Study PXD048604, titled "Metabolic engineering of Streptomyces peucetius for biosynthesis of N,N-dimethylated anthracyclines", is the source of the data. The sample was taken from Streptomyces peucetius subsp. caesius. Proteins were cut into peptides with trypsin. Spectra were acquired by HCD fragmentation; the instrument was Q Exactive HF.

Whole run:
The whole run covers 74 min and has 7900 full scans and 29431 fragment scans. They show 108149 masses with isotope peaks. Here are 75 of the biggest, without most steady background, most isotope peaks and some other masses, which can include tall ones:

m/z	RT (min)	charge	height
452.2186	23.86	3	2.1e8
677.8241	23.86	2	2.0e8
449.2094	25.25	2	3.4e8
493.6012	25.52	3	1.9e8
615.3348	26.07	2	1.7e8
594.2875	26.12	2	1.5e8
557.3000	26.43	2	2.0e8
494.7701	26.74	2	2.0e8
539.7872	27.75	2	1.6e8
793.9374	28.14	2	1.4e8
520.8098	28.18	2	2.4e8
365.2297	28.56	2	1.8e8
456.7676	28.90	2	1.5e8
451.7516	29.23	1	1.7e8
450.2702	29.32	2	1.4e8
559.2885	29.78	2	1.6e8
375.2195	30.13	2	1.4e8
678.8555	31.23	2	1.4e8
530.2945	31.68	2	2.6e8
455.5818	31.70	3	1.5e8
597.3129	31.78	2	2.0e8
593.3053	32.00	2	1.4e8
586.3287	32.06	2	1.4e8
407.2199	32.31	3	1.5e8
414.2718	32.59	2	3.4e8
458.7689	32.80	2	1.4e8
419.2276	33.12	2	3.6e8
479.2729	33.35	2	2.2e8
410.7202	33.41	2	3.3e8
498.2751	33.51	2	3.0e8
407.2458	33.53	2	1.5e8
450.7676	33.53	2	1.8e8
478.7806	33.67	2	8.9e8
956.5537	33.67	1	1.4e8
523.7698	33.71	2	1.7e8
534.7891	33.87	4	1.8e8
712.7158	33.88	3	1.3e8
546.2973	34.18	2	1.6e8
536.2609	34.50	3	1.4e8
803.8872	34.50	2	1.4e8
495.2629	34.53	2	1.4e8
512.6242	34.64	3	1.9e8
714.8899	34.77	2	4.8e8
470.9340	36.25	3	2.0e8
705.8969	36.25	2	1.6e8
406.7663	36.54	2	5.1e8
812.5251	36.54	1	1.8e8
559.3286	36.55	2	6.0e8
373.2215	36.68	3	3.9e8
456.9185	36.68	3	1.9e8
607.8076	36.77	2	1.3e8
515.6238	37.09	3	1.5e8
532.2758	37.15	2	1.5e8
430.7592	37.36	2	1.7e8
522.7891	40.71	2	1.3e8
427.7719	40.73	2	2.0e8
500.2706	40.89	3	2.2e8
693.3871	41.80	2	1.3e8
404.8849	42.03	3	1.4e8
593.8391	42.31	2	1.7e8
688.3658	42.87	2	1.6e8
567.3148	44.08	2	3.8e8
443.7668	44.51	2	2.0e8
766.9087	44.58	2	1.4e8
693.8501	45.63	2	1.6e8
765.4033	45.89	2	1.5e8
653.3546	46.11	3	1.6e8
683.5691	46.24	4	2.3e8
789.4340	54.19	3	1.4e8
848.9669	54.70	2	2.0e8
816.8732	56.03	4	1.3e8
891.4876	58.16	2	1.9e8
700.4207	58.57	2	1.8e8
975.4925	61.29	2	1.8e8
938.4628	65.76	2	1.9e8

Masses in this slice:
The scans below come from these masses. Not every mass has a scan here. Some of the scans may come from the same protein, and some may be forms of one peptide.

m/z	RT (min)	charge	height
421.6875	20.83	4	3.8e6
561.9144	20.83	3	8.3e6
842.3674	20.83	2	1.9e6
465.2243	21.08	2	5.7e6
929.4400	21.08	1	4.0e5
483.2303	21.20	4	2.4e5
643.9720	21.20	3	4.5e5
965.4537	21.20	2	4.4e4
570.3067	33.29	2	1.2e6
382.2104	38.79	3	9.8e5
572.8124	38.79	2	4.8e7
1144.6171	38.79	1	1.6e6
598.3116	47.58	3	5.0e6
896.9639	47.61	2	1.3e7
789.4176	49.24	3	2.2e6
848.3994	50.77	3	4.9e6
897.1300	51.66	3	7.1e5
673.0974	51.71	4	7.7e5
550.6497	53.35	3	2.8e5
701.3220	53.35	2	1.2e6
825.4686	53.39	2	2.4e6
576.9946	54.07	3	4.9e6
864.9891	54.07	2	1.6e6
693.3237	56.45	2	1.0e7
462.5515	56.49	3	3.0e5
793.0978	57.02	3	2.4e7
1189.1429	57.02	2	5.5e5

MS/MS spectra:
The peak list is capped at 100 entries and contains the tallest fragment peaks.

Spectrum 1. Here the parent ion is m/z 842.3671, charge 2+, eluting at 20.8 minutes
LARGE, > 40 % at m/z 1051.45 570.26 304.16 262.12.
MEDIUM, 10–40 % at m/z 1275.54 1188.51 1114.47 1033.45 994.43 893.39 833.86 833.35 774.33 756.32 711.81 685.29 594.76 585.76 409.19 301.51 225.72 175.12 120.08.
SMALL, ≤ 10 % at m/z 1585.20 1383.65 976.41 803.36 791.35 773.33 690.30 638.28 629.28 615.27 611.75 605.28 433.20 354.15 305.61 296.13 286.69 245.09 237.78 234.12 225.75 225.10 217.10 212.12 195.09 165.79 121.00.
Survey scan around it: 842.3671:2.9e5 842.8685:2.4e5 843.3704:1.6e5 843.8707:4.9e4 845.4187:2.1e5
Match: FNFSHGTHADHEER
Estimated probability: 99%
Protein: Pyruvate kinase (pyk, A0ABY6IF33)
What each peak is:
m/z 120.08: imm. F
m/z 175.12: y1
m/z 195.09: internal-HG
m/z 225.10: internal-SH
m/z 234.12: a2
m/z 245.09: b2-17
m/z 262.12: b2
m/z 296.13: internal-HGT
m/z 304.16: y2
m/z 409.19: b3
m/z 433.20: y3
m/z 570.26: y4
m/z 585.76: y10-18^2+
m/z 594.76: y10^2+
m/z 615.27: b5-18
m/z 629.28: y11-18^2+
m/z 638.28: y11^2+
m/z 685.29: y5
m/z 690.30: b6
m/z 711.81: y12^2+
m/z 756.32: y6
m/z 773.33: b7-18
m/z 774.33: b7-17
m/z 791.35: b7
m/z 833.35: parent-18^2+
m/z 833.86: parent-17^2+
m/z 893.39: y7
m/z 976.41: y8-18
m/z 994.43: y8
m/z 1033.45: y9-18
m/z 1051.45: y9
m/z 1114.47: b10
m/z 1188.51: y10
m/z 1275.54: y11

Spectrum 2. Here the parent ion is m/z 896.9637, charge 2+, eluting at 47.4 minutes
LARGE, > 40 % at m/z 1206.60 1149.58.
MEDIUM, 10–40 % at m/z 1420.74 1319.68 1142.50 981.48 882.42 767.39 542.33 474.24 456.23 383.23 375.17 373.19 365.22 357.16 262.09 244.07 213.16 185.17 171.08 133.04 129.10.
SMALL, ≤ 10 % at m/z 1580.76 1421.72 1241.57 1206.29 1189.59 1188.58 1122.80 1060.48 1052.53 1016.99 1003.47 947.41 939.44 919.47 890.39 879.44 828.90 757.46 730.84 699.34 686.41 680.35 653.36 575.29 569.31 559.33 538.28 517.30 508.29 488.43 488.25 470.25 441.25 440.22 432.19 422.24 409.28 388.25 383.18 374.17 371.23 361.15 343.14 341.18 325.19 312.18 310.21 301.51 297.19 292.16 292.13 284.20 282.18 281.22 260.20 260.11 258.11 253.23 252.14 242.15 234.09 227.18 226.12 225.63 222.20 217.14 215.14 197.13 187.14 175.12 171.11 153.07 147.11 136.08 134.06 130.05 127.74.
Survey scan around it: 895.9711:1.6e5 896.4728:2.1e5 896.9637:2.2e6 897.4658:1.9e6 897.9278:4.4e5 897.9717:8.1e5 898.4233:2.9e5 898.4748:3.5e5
Match: IVC[+57.0215]TLGPAVDSYEQLK
Estimated probability: 99%
Protein: Pyruvate kinase (pyk, A0ABY6IF33)
What each peak is:
m/z 129.10: y1-18
m/z 133.04: imm. C(cam)
m/z 136.08: imm. Y
m/z 147.11: y1
m/z 171.11: internal-LG
m/z 185.17: a2
m/z 213.16: b2
m/z 226.12: internal-GPA
m/z 234.09: internal-C[+57.0215]T-28
m/z 244.07: internal-C[+57.0215]T-18
m/z 258.11: internal-EQ
m/z 260.11: internal-VC[+57.0215]
m/z 260.20: y2
m/z 262.09: internal-C[+57.0215]T
m/z 325.19: internal-GPAV
m/z 343.14: internal-VC[+57.0215]T-18
m/z 357.16: internal-C[+57.0215]TL-18
m/z 361.15: internal-VC[+57.0215]T
m/z 371.23: y3-17
m/z 373.19: b3
m/z 375.17: internal-C[+57.0215]TL
m/z 388.25: y3
m/z 432.19: internal-C[+57.0215]TLG
m/z 456.23: b4-18
m/z 474.24: b4
m/z 517.30: y4
m/z 569.31: b5-18
m/z 575.29: y10^2+
m/z 680.35: y5
m/z 767.39: y6
m/z 882.42: y7
m/z 981.48: y8
m/z 1052.53: y9
m/z 1149.58: y10
m/z 1188.58: y11-18
m/z 1189.59: y11-17
m/z 1206.60: y11
m/z 1319.68: y12
m/z 1420.74: y13
m/z 1580.76: y14
Further peaks fit a co-eluting peptide: TLTTHVPC[+57.0215]ADFFETR (2+, m/z 897.93): y1 175.12, b2 215.14, b6 653.36, y5 699.34, y9 1142.50, y10 1241.57

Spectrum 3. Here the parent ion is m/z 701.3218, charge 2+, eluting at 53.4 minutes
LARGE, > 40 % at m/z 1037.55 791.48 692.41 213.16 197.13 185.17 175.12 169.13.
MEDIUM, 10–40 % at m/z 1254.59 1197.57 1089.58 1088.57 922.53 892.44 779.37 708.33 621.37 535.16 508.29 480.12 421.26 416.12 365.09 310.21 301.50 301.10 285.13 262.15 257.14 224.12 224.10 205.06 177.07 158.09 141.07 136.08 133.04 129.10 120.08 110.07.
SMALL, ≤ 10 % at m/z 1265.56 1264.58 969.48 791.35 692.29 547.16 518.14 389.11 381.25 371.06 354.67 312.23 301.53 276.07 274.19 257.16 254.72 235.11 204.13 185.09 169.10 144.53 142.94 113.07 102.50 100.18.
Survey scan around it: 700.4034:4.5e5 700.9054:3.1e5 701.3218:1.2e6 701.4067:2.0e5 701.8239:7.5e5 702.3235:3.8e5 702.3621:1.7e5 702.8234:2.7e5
Match: M[+15.9949]GC[+57.0215]DMVALSFVR
Estimated probability: 99%
Protein: Pyruvate kinase (pyk, A0ABY6IF33)
What each peak is:
m/z 120.08: imm. F
m/z 133.04: imm. C(cam)
m/z 141.07: b2-64
m/z 158.09: y1-17
m/z 175.12: y1
m/z 177.07: a2
m/z 205.06: b2
m/z 257.16: y2-17
m/z 274.19: y2
m/z 301.10: b3-64
m/z 365.09: b3
m/z 416.12: b4-64
m/z 421.26: y3
m/z 480.12: b4
m/z 508.29: y4
m/z 547.16: b5-64
m/z 621.37: y5
m/z 692.41: y6
m/z 791.48: y7
m/z 922.53: y8
m/z 1037.55: y9
m/z 1197.57: y10
m/z 1254.59: y11
Further peaks fit a co-eluting peptide: VLVPVIAPYADSR (2+, m/z 700.40): b2 213.16, y2 262.15, b3 312.23, y6 708.33, y7 779.37, y10 1088.57

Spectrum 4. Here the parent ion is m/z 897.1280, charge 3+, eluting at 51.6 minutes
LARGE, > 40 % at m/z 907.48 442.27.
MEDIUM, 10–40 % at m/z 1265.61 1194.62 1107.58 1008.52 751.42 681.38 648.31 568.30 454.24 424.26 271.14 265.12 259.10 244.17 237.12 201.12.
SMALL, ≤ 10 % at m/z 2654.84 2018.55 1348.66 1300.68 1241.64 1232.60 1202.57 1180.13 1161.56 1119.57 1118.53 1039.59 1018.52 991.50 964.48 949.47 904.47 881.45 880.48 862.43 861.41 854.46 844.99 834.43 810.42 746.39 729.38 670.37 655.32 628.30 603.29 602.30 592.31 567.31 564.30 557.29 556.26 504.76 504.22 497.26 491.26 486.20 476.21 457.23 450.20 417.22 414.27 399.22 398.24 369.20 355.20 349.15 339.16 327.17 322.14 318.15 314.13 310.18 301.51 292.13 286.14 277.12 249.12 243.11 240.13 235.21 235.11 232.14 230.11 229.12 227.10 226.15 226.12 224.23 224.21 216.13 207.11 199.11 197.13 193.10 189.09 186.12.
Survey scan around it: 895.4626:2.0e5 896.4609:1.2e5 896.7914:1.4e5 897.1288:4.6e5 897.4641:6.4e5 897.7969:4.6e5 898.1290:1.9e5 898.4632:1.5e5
Match: TYGQAVEKLETGAFSVTPELAQHGR
Estimated probability: 99%
What each peak is:
m/z 230.11: internal-TGA
m/z 232.14: y2
m/z 237.12: a2
m/z 265.12: b2
m/z 322.14: b3
m/z 349.15: internal-YGQ
m/z 369.20: y3
m/z 450.20: b4
m/z 454.24: y8^2+
m/z 497.26: y4
m/z 504.76: y9^2+
m/z 568.30: y5
m/z 602.30: b6-18
m/z 603.29: b6-17
m/z 681.38: y6
m/z 810.42: y7
m/z 907.48: y8
m/z 991.50: y9-17
m/z 1008.52: y9
m/z 1107.58: y10
m/z 1119.57: b10
m/z 1194.62: y11
m/z 1348.66: b13

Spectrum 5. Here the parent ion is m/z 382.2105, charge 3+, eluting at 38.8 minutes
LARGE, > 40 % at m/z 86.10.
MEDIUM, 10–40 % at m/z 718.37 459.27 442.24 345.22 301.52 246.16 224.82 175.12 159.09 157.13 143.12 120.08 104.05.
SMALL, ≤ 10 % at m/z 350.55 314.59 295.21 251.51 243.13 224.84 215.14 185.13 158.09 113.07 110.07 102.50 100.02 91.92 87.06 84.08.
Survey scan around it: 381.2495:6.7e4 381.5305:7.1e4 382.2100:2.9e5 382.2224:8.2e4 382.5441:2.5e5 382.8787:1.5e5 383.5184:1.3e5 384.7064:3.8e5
Match: ALIEAGMNVAR
Estimated probability: 99%
Protein: Pyruvate kinase (pyk, A0ABY6IF33)
What each peak is:
m/z 86.10: imm. L/I
m/z 87.06: imm. N
m/z 104.05: imm. M
m/z 157.13: a2
m/z 158.09: y1-17
m/z 175.12: y1
m/z 185.13: b2
m/z 215.14: internal-IE-28
m/z 243.13: internal-IE
m/z 246.16: y2
m/z 345.22: y3
m/z 442.24: y4-17
m/z 459.27: y4
m/z 718.37: y7

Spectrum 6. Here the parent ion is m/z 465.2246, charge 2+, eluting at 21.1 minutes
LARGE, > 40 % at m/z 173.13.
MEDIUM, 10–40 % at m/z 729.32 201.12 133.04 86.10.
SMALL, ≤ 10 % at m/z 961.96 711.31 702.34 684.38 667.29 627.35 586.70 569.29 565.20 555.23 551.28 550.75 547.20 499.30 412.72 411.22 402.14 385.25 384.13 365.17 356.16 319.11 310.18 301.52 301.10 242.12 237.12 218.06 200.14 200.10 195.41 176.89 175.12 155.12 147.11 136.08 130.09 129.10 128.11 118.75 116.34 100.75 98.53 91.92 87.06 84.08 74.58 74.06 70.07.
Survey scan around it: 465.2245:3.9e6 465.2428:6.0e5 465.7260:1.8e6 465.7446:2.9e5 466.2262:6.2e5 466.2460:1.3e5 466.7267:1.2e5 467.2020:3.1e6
Match: SIC[+57.0215]GTTYK
Estimated probability: 99%
Protein: Pyruvate kinase (pyk, A0ABY6IF33)
What each peak is:
m/z 74.06: imm. T
m/z 84.08: imm. K-17
m/z 86.10: imm. L/I
m/z 129.10: y1-18
m/z 130.09: y1-17
m/z 133.04: imm. C(cam)
m/z 136.08: imm. Y
m/z 147.11: y1
m/z 173.13: a2
m/z 201.12: b2
m/z 218.06: internal-C[+57.0215]G
m/z 301.10: internal-C[+57.0215]GT-18
m/z 310.18: y2
m/z 319.11: internal-C[+57.0215]GT
m/z 356.16: y6-18^2+
m/z 365.17: y6^2+
m/z 411.22: y3
m/z 551.28: y5-18
m/z 569.29: y5
m/z 711.31: y6-18
m/z 729.32: y6

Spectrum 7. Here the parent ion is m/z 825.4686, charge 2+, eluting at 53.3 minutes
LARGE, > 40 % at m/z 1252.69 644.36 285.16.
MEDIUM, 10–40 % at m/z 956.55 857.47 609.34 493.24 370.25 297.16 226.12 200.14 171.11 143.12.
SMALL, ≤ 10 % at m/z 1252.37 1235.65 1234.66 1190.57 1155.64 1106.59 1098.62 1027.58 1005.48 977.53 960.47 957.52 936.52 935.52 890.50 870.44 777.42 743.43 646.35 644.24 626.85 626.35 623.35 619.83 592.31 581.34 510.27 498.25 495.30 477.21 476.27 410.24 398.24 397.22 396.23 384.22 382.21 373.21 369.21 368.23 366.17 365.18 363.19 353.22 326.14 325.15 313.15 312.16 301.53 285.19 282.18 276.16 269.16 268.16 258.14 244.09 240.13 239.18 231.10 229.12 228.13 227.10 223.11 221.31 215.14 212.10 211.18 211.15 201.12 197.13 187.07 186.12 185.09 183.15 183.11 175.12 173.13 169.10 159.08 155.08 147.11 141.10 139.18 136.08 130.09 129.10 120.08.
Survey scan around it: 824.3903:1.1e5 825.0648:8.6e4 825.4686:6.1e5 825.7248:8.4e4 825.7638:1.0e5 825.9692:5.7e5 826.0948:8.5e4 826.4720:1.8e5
Match: GINLPGAAVNVPALSEK
Estimated probability: 99%
Protein: Pyruvate kinase (pyk, A0ABY6IF33)
What each peak is:
m/z 129.10: y1-18
m/z 130.09: y1-17
m/z 141.10: internal-PA-28
m/z 143.12: a2
m/z 147.11: y1
m/z 155.08: internal-PG
m/z 169.10: internal-PA
m/z 171.11: b2
m/z 173.13: internal-LS-28
m/z 183.11: internal-LS-18
m/z 183.15: internal-LP-28
m/z 197.13: internal-VP
m/z 200.14: internal-IN-28
m/z 201.12: internal-LS
m/z 211.15: internal-LP
m/z 226.12: internal-PGA
m/z 228.13: internal-IN
m/z 258.14: y2-18
m/z 276.16: y2
m/z 282.18: internal-PAL
m/z 285.16: b3
m/z 297.16: internal-PGAA
m/z 363.19: y3
m/z 369.21: internal-PALS
m/z 370.25: a4
m/z 382.21: internal-NLPG
m/z 384.22: internal-AVNV
m/z 396.23: internal-PGAAV
m/z 398.24: b4
m/z 410.24: internal-VNVP
m/z 476.27: y4
m/z 495.30: b5
m/z 498.25: internal-PALSE
m/z 510.27: internal-PGAAVN
m/z 623.35: b7
m/z 626.35: y6-18
m/z 626.85: y13^2+
m/z 644.36: y6
m/z 743.43: y7
m/z 857.47: y8
m/z 956.55: y9
m/z 1027.58: y10
m/z 1098.62: y11
m/z 1155.64: y12
m/z 1252.69: y13

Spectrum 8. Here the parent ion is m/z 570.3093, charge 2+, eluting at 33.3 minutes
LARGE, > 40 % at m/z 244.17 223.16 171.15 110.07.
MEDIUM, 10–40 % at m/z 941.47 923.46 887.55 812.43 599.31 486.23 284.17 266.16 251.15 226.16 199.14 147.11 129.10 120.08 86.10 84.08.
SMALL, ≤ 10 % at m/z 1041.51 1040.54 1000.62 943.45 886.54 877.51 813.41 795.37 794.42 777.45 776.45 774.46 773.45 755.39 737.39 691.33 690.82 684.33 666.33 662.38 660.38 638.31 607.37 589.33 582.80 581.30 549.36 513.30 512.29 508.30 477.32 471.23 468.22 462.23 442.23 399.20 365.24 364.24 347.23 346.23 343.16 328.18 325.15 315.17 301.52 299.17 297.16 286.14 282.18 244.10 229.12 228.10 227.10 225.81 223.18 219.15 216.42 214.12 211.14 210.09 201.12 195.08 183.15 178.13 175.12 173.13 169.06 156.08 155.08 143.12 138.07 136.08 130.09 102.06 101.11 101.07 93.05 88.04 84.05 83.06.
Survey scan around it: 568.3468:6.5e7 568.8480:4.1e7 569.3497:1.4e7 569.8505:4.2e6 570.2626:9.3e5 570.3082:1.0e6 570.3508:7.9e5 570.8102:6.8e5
Match: VVEGGVISDHK
Estimated probability: 99%
Protein: Pyruvate kinase (pyk, A0ABY6IF33)
What each peak is:
m/z 84.05: imm. E-18
m/z 84.08: imm. K-17
m/z 86.10: imm. L/I
m/z 88.04: imm. D
m/z 101.11: imm. K
m/z 102.06: imm. E
m/z 110.07: imm. H
m/z 129.10: y1-18
m/z 130.09: y1-17
m/z 147.11: y1
m/z 171.15: a2
m/z 173.13: internal-IS-28
m/z 199.14: b2
m/z 201.12: internal-IS
m/z 214.12: internal-GGV
m/z 229.12: internal-VE
m/z 244.10: internal-EGG
m/z 266.16: y2-18
m/z 284.17: y2
m/z 286.14: internal-VEG
m/z 328.18: b3
m/z 343.16: internal-VEGG
m/z 399.20: y3
m/z 442.23: b5
m/z 462.23: y9-18^2+
m/z 468.22: y4-18
m/z 486.23: y4
m/z 581.30: y5-18
m/z 599.31: y5
m/z 737.39: y7-18
m/z 794.42: y8-18
m/z 812.43: y8
m/z 923.46: y9-18
m/z 941.47: y9
m/z 1040.54: y10

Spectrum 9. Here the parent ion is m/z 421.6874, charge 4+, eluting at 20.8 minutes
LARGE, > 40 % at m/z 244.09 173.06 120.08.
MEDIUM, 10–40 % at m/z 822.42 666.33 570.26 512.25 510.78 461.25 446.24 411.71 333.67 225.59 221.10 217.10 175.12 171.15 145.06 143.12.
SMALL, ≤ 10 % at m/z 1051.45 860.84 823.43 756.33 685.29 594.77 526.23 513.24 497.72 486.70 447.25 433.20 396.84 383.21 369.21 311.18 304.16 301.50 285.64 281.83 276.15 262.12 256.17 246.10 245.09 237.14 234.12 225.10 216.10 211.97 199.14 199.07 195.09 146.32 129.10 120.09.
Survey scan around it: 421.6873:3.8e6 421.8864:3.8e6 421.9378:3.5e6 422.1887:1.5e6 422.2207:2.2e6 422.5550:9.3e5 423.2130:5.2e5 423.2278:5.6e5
The same neutral mass as scan 1, in a different charge state and at about the same time. Shared peaks include that scan's y1, y2, y3, y4, y5, y6, y9 and y10^2+.
Match: FNFSHGTHADHEER
Estimated probability: 99%
Protein: Pyruvate kinase (pyk, A0ABY6IF33)
What each peak is:
m/z 120.08: imm. F
m/z 175.12: y1
m/z 234.12: a2
m/z 245.09: b2-17
m/z 262.12: b2
m/z 285.64: y4^2+
m/z 304.16: y2
m/z 396.84: y10^3+
m/z 433.20: y3
m/z 497.72: y8^2+
m/z 526.23: y9^2+
m/z 570.26: y4
m/z 594.77: y10^2+
m/z 685.29: y5
m/z 756.33: y6
m/z 1051.45: y9

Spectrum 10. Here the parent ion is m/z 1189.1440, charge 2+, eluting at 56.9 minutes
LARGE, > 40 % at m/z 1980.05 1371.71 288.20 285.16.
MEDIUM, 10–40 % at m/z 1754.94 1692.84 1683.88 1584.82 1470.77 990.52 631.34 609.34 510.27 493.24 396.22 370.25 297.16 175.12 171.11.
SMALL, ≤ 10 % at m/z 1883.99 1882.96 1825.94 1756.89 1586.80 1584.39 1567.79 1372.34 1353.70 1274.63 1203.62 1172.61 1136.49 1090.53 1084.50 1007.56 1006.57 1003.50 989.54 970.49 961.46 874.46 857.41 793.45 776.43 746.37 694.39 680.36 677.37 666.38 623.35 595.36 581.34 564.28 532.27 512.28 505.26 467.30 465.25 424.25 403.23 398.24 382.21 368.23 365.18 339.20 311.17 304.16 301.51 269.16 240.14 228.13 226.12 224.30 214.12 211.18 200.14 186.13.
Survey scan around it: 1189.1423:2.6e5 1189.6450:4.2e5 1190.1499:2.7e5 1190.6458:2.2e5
Relative to scan 7, this peptide measures about 727.35 Da heavier. Recurring here: scan 7's b2, b3, b4 and b7. Shifted by that mass: that scan's y1 to 874.46 (y7 here), y2 to 1003.50 (y8 here), y3 to 1090.53 (y9 here), y4 to 1203.62 (y10 here), y6 to 1371.71 (y12 here).
Match: GINLPGAAVNVPALSEKDVEDLR
Estimated probability: 99%
Protein: Pyruvate kinase (pyk, A0ABY6IF33)
What each peak is:
m/z 171.11: b2
m/z 175.12: y1
m/z 186.13: internal-VN-28
m/z 200.14: internal-IN-28
m/z 214.12: internal-VN
m/z 226.12: internal-PGA
m/z 228.13: internal-IN
m/z 285.16: b3
m/z 288.20: y2
m/z 297.16: internal-PGAA
m/z 311.17: internal-NVP
m/z 339.20: internal-LPGA
m/z 370.25: a4
m/z 382.21: internal-NLPG
m/z 396.22: internal-PGAAV
m/z 398.24: b4
m/z 403.23: y3
m/z 510.27: internal-PGAAVN
m/z 532.27: y4
m/z 595.36: a7
m/z 623.35: b7
m/z 631.34: y5
m/z 677.37: b8-17
m/z 694.39: b8
m/z 746.37: y6
m/z 776.43: b9-17
m/z 793.45: b9
m/z 874.46: y7
m/z 989.54: b11-17
m/z 990.52: y19^2+
m/z 1003.50: y8
m/z 1006.57: b11
m/z 1090.53: y9
m/z 1203.62: y10
m/z 1353.70: y12-18
m/z 1371.71: y12
m/z 1470.77: y13
m/z 1567.79: y14-17
m/z 1584.82: y14
m/z 1683.88: y15
m/z 1754.94: y16
m/z 1825.94: y17
m/z 1882.96: y18
m/z 1980.05: y19

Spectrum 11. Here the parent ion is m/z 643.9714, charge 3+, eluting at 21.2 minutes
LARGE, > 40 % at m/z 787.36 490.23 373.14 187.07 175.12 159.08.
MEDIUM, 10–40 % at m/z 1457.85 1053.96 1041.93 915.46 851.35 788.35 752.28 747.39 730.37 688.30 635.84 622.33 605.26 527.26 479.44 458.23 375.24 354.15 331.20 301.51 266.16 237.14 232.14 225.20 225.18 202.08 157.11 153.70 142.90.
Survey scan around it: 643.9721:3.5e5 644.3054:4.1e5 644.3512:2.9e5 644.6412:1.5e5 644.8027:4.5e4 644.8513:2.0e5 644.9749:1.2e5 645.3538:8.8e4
Match: DAADVKDVHKVM[+15.9949]DEEGR
Estimated probability: 99%
Protein: Pyruvate kinase (pyk, A0ABY6IF33)
What each peak is:
m/z 157.11: y1-18
m/z 159.08: a2
m/z 175.12: y1
m/z 187.07: b2
m/z 232.14: y2
m/z 237.14: internal-VH
m/z 266.16: internal-HK
m/z 373.14: b4
m/z 490.23: y4
m/z 605.26: y5
m/z 787.36: y7-64
m/z 851.35: y7
m/z 915.46: y8-64

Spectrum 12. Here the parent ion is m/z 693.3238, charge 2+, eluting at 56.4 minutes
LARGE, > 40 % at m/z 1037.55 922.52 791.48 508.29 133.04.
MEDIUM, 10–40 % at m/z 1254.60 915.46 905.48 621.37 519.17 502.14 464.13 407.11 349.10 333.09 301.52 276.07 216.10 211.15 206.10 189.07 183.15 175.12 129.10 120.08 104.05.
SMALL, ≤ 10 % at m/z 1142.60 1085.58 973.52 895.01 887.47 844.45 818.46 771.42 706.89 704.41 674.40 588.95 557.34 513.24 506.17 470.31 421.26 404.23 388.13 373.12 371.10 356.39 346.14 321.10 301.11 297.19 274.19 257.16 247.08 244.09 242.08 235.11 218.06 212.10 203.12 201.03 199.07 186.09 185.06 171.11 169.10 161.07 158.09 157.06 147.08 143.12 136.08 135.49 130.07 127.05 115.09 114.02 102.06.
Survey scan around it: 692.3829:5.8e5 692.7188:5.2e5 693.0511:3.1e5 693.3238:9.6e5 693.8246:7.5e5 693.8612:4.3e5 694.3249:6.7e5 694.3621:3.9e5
Relative to scan 3, this peptide measures about 16.00 Da lighter. Recurring here: that scan's y2, y3, y4, y5, y7, y8, y9 and y11. Shifted by that mass: that scan's b2 to 189.07, b3 to 349.10, b4 to 464.13.
Match: MGC[+57.0215]DMVALSFVR
Estimated probability: 99%
Protein: Pyruvate kinase (pyk, A0ABY6IF33)
What each peak is:
m/z 104.05: imm. M
m/z 120.08: imm. F
m/z 133.04: imm. C(cam)
m/z 143.12: internal-VA-28
m/z 158.09: y1-17
m/z 161.07: a2
m/z 171.11: internal-VA
m/z 175.12: y1
m/z 189.07: b2
m/z 218.06: internal-GC[+57.0215]
m/z 235.11: internal-SF
m/z 247.08: internal-DM
m/z 257.16: y2-17
m/z 274.19: y2
m/z 276.07: internal-C[+57.0215]D
m/z 321.10: a3
m/z 333.09: internal-GC[+57.0215]D
m/z 346.14: internal-DMV
m/z 349.10: b3
m/z 404.23: y3-17
m/z 407.11: internal-C[+57.0215]DM
m/z 421.26: y3
m/z 464.13: b4
m/z 508.29: y4
m/z 621.37: y5
m/z 674.40: y6-18
m/z 791.48: y7
m/z 905.48: y8-17
m/z 922.52: y8
m/z 1037.55: y9
m/z 1254.60: y11

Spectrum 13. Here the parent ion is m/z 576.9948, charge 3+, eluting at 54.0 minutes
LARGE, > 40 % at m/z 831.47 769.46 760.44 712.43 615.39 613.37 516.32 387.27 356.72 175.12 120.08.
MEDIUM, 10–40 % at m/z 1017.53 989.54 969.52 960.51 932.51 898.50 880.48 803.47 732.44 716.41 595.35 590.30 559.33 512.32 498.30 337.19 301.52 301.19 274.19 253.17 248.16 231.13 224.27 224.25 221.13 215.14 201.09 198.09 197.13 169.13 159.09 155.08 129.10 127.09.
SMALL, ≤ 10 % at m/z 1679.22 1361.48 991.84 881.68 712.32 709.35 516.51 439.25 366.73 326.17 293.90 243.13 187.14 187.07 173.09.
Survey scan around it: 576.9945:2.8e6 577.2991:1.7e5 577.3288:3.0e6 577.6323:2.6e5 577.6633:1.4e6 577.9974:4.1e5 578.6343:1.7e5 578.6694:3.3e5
Match: IRLETFAEGPVELVR
Estimated probability: 99%
Protein: Pyruvate kinase (pyk, A0ABY6IF33)
What each peak is:
m/z 120.08: imm. F
m/z 127.09: b2-17^2+
m/z 155.08: internal-GP
m/z 169.13: internal-PV-28
m/z 173.09: internal-AE-28
m/z 175.12: y1
m/z 187.07: internal-EG
m/z 197.13: internal-PV
m/z 201.09: internal-AE
m/z 215.14: internal-LE-28
m/z 243.13: internal-LE
m/z 253.17: b2-17
m/z 274.19: y2
m/z 326.17: internal-PVE
m/z 356.72: y6^2+
m/z 387.27: y3
m/z 498.30: y4-18
m/z 512.32: b4
m/z 516.32: y4
m/z 595.35: b5-18
m/z 613.37: b5
m/z 615.39: y5
m/z 712.43: y6
m/z 732.44: a6
m/z 760.44: b6
m/z 769.46: y7
m/z 831.47: b7
m/z 880.48: y8-18
m/z 898.50: y8
m/z 960.51: b8
m/z 989.54: a9
m/z 1017.53: b9

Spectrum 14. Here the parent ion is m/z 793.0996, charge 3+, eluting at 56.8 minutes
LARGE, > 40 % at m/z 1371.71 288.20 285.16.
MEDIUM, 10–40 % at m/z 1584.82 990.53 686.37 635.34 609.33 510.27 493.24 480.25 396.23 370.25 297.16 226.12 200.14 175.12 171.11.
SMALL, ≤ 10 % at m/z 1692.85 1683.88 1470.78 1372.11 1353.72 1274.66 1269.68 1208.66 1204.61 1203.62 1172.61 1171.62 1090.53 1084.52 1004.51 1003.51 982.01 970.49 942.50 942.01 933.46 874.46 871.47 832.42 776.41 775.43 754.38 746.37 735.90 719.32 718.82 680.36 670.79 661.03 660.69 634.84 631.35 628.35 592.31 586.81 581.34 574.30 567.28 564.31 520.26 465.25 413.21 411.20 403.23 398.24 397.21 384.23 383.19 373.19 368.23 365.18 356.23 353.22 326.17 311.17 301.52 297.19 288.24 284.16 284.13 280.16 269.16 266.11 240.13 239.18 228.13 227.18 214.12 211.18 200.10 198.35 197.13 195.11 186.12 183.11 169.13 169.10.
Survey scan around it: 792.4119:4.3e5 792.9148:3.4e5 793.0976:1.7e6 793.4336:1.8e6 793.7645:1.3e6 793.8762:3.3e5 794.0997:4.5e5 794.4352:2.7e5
Same neutral mass as scan 10, in a different charge state and at about the same time. Shared peaks include scan 10's y8, y9, y10, y12, y13, y14, y15 and y19^2+.
Match: GINLPGAAVNVPALSEKDVEDLR
Estimated probability: 99%
Protein: Pyruvate kinase (pyk, A0ABY6IF33)
What each peak is:
m/z 169.10: internal-PA
m/z 169.13: internal-VP-28
m/z 171.11: b2
m/z 175.12: y1
m/z 186.12: internal-VN-28
m/z 197.13: internal-VP
m/z 200.10: internal-GAA
m/z 200.14: internal-IN-28
m/z 214.12: internal-VN
m/z 226.12: internal-PGA
m/z 228.13: internal-IN
m/z 285.16: b3
m/z 288.20: y2
m/z 297.16: internal-PGAA
m/z 311.17: internal-NVP
m/z 370.25: a4
m/z 384.23: internal-AVNV
m/z 396.23: internal-PGAAV
m/z 398.24: b4
m/z 403.23: y3
m/z 510.27: internal-PGAAVN
m/z 631.35: y5
m/z 686.37: y12^2+
m/z 735.90: y13^2+
m/z 746.37: y6
m/z 874.46: y7
m/z 942.01: y18^2+
m/z 982.01: y19-17^2+
m/z 990.53: y19^2+
m/z 1003.51: y8
m/z 1004.51: y8 13C
m/z 1090.53: y9
m/z 1203.62: y10
m/z 1274.66: y11
m/z 1371.71: y12
m/z 1470.78: y13
m/z 1584.82: y14
m/z 1683.88: y15

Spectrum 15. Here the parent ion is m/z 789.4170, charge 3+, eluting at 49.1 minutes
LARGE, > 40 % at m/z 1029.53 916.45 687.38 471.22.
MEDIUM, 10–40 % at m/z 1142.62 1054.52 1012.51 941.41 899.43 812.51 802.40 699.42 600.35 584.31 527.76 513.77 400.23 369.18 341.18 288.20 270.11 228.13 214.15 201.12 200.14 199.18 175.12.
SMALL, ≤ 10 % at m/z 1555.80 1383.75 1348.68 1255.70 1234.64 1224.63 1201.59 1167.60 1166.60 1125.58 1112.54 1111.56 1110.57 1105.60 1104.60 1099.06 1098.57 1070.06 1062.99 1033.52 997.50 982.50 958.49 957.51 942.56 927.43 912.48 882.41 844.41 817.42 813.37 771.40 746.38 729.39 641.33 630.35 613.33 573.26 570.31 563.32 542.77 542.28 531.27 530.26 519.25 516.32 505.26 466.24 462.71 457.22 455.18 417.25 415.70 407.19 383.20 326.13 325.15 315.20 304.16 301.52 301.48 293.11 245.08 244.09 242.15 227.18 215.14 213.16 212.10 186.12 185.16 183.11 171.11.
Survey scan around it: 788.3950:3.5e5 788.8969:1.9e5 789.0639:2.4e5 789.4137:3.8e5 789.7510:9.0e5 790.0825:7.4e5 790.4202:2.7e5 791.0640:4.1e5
Match: GLPQDVSKGDQVLINDGNVELR
Estimated probability: 99%
Protein: Pyruvate kinase (pyk, A0ABY6IF33)
What each peak is:
m/z 171.11: b2
m/z 175.12: y1
m/z 288.20: y2
m/z 315.20: internal-VSK
m/z 417.25: y3
m/z 516.32: y4
m/z 613.33: y5-17
m/z 630.35: y5
m/z 687.38: y6
m/z 771.40: y14^2+
m/z 802.40: y7
m/z 899.43: y8-17
m/z 916.45: y8
m/z 997.50: b10
m/z 1012.51: y9-17
m/z 1029.53: y9
m/z 1098.57: y20^2+
m/z 1125.58: y10-17
m/z 1142.62: y10
m/z 1224.63: b12
Further peaks fit a co-eluting peptide: EVNEYEIVSIPGAR (2+, m/z 788.41): y4 400.23, y6 600.35, y7 699.42, y10 1104.60

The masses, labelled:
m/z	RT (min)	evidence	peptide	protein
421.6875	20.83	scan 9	FNFSHGTHADHEER	pyk
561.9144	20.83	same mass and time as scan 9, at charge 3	FNFSHGTHADHEER	pyk
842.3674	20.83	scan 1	FNFSHGTHADHEER	pyk
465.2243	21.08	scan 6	SIC[+57.0215]GTTYK	pyk
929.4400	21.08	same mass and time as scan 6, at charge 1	SIC[+57.0215]GTTYK	pyk
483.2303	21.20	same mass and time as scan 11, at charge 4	DAADVKDVHKVM[+15.9949]DEEGR	pyk
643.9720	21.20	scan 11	DAADVKDVHKVM[+15.9949]DEEGR	pyk
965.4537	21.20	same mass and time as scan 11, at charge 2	DAADVKDVHKVM[+15.9949]DEEGR	pyk
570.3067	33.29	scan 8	VVEGGVISDHK	pyk
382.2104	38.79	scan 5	ALIEAGMNVAR	pyk
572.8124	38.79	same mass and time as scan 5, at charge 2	ALIEAGMNVAR	pyk
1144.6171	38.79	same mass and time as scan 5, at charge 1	ALIEAGMNVAR	pyk
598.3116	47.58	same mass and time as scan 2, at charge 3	IVC[+57.0215]TLGPAVDSYEQLK	pyk
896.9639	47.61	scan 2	IVC[+57.0215]TLGPAVDSYEQLK	pyk
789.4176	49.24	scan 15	GLPQDVSKGDQVLINDGNVELR	pyk
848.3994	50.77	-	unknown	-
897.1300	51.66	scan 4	TYGQAVEKLETGAFSVTPELAQHGR	-
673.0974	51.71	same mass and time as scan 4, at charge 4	TYGQAVEKLETGAFSVTPELAQHGR	-
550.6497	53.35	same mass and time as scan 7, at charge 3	GINLPGAAVNVPALSEK	pyk
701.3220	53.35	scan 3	M[+15.9949]GC[+57.0215]DMVALSFVR	pyk
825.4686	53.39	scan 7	GINLPGAAVNVPALSEK	pyk
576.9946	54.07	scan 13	IRLETFAEGPVELVR	pyk
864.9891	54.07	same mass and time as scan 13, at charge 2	IRLETFAEGPVELVR	pyk
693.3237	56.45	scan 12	MGC[+57.0215]DMVALSFVR	pyk
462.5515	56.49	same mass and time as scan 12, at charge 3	MGC[+57.0215]DMVALSFVR	pyk
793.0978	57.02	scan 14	GINLPGAAVNVPALSEKDVEDLR	pyk
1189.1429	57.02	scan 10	GINLPGAAVNVPALSEKDVEDLR	pyk

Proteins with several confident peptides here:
- Scans 1, 2, 3, 5, 6, 7, 8, 9, 10, 11, 12, 13, 14 and 15: 11 peptides of Pyruvate kinase (pyk, A0ABY6IF33). These scans cover residues 6-46, 72-86, 102-131, 144-177 and 182-210 of its 476 residues.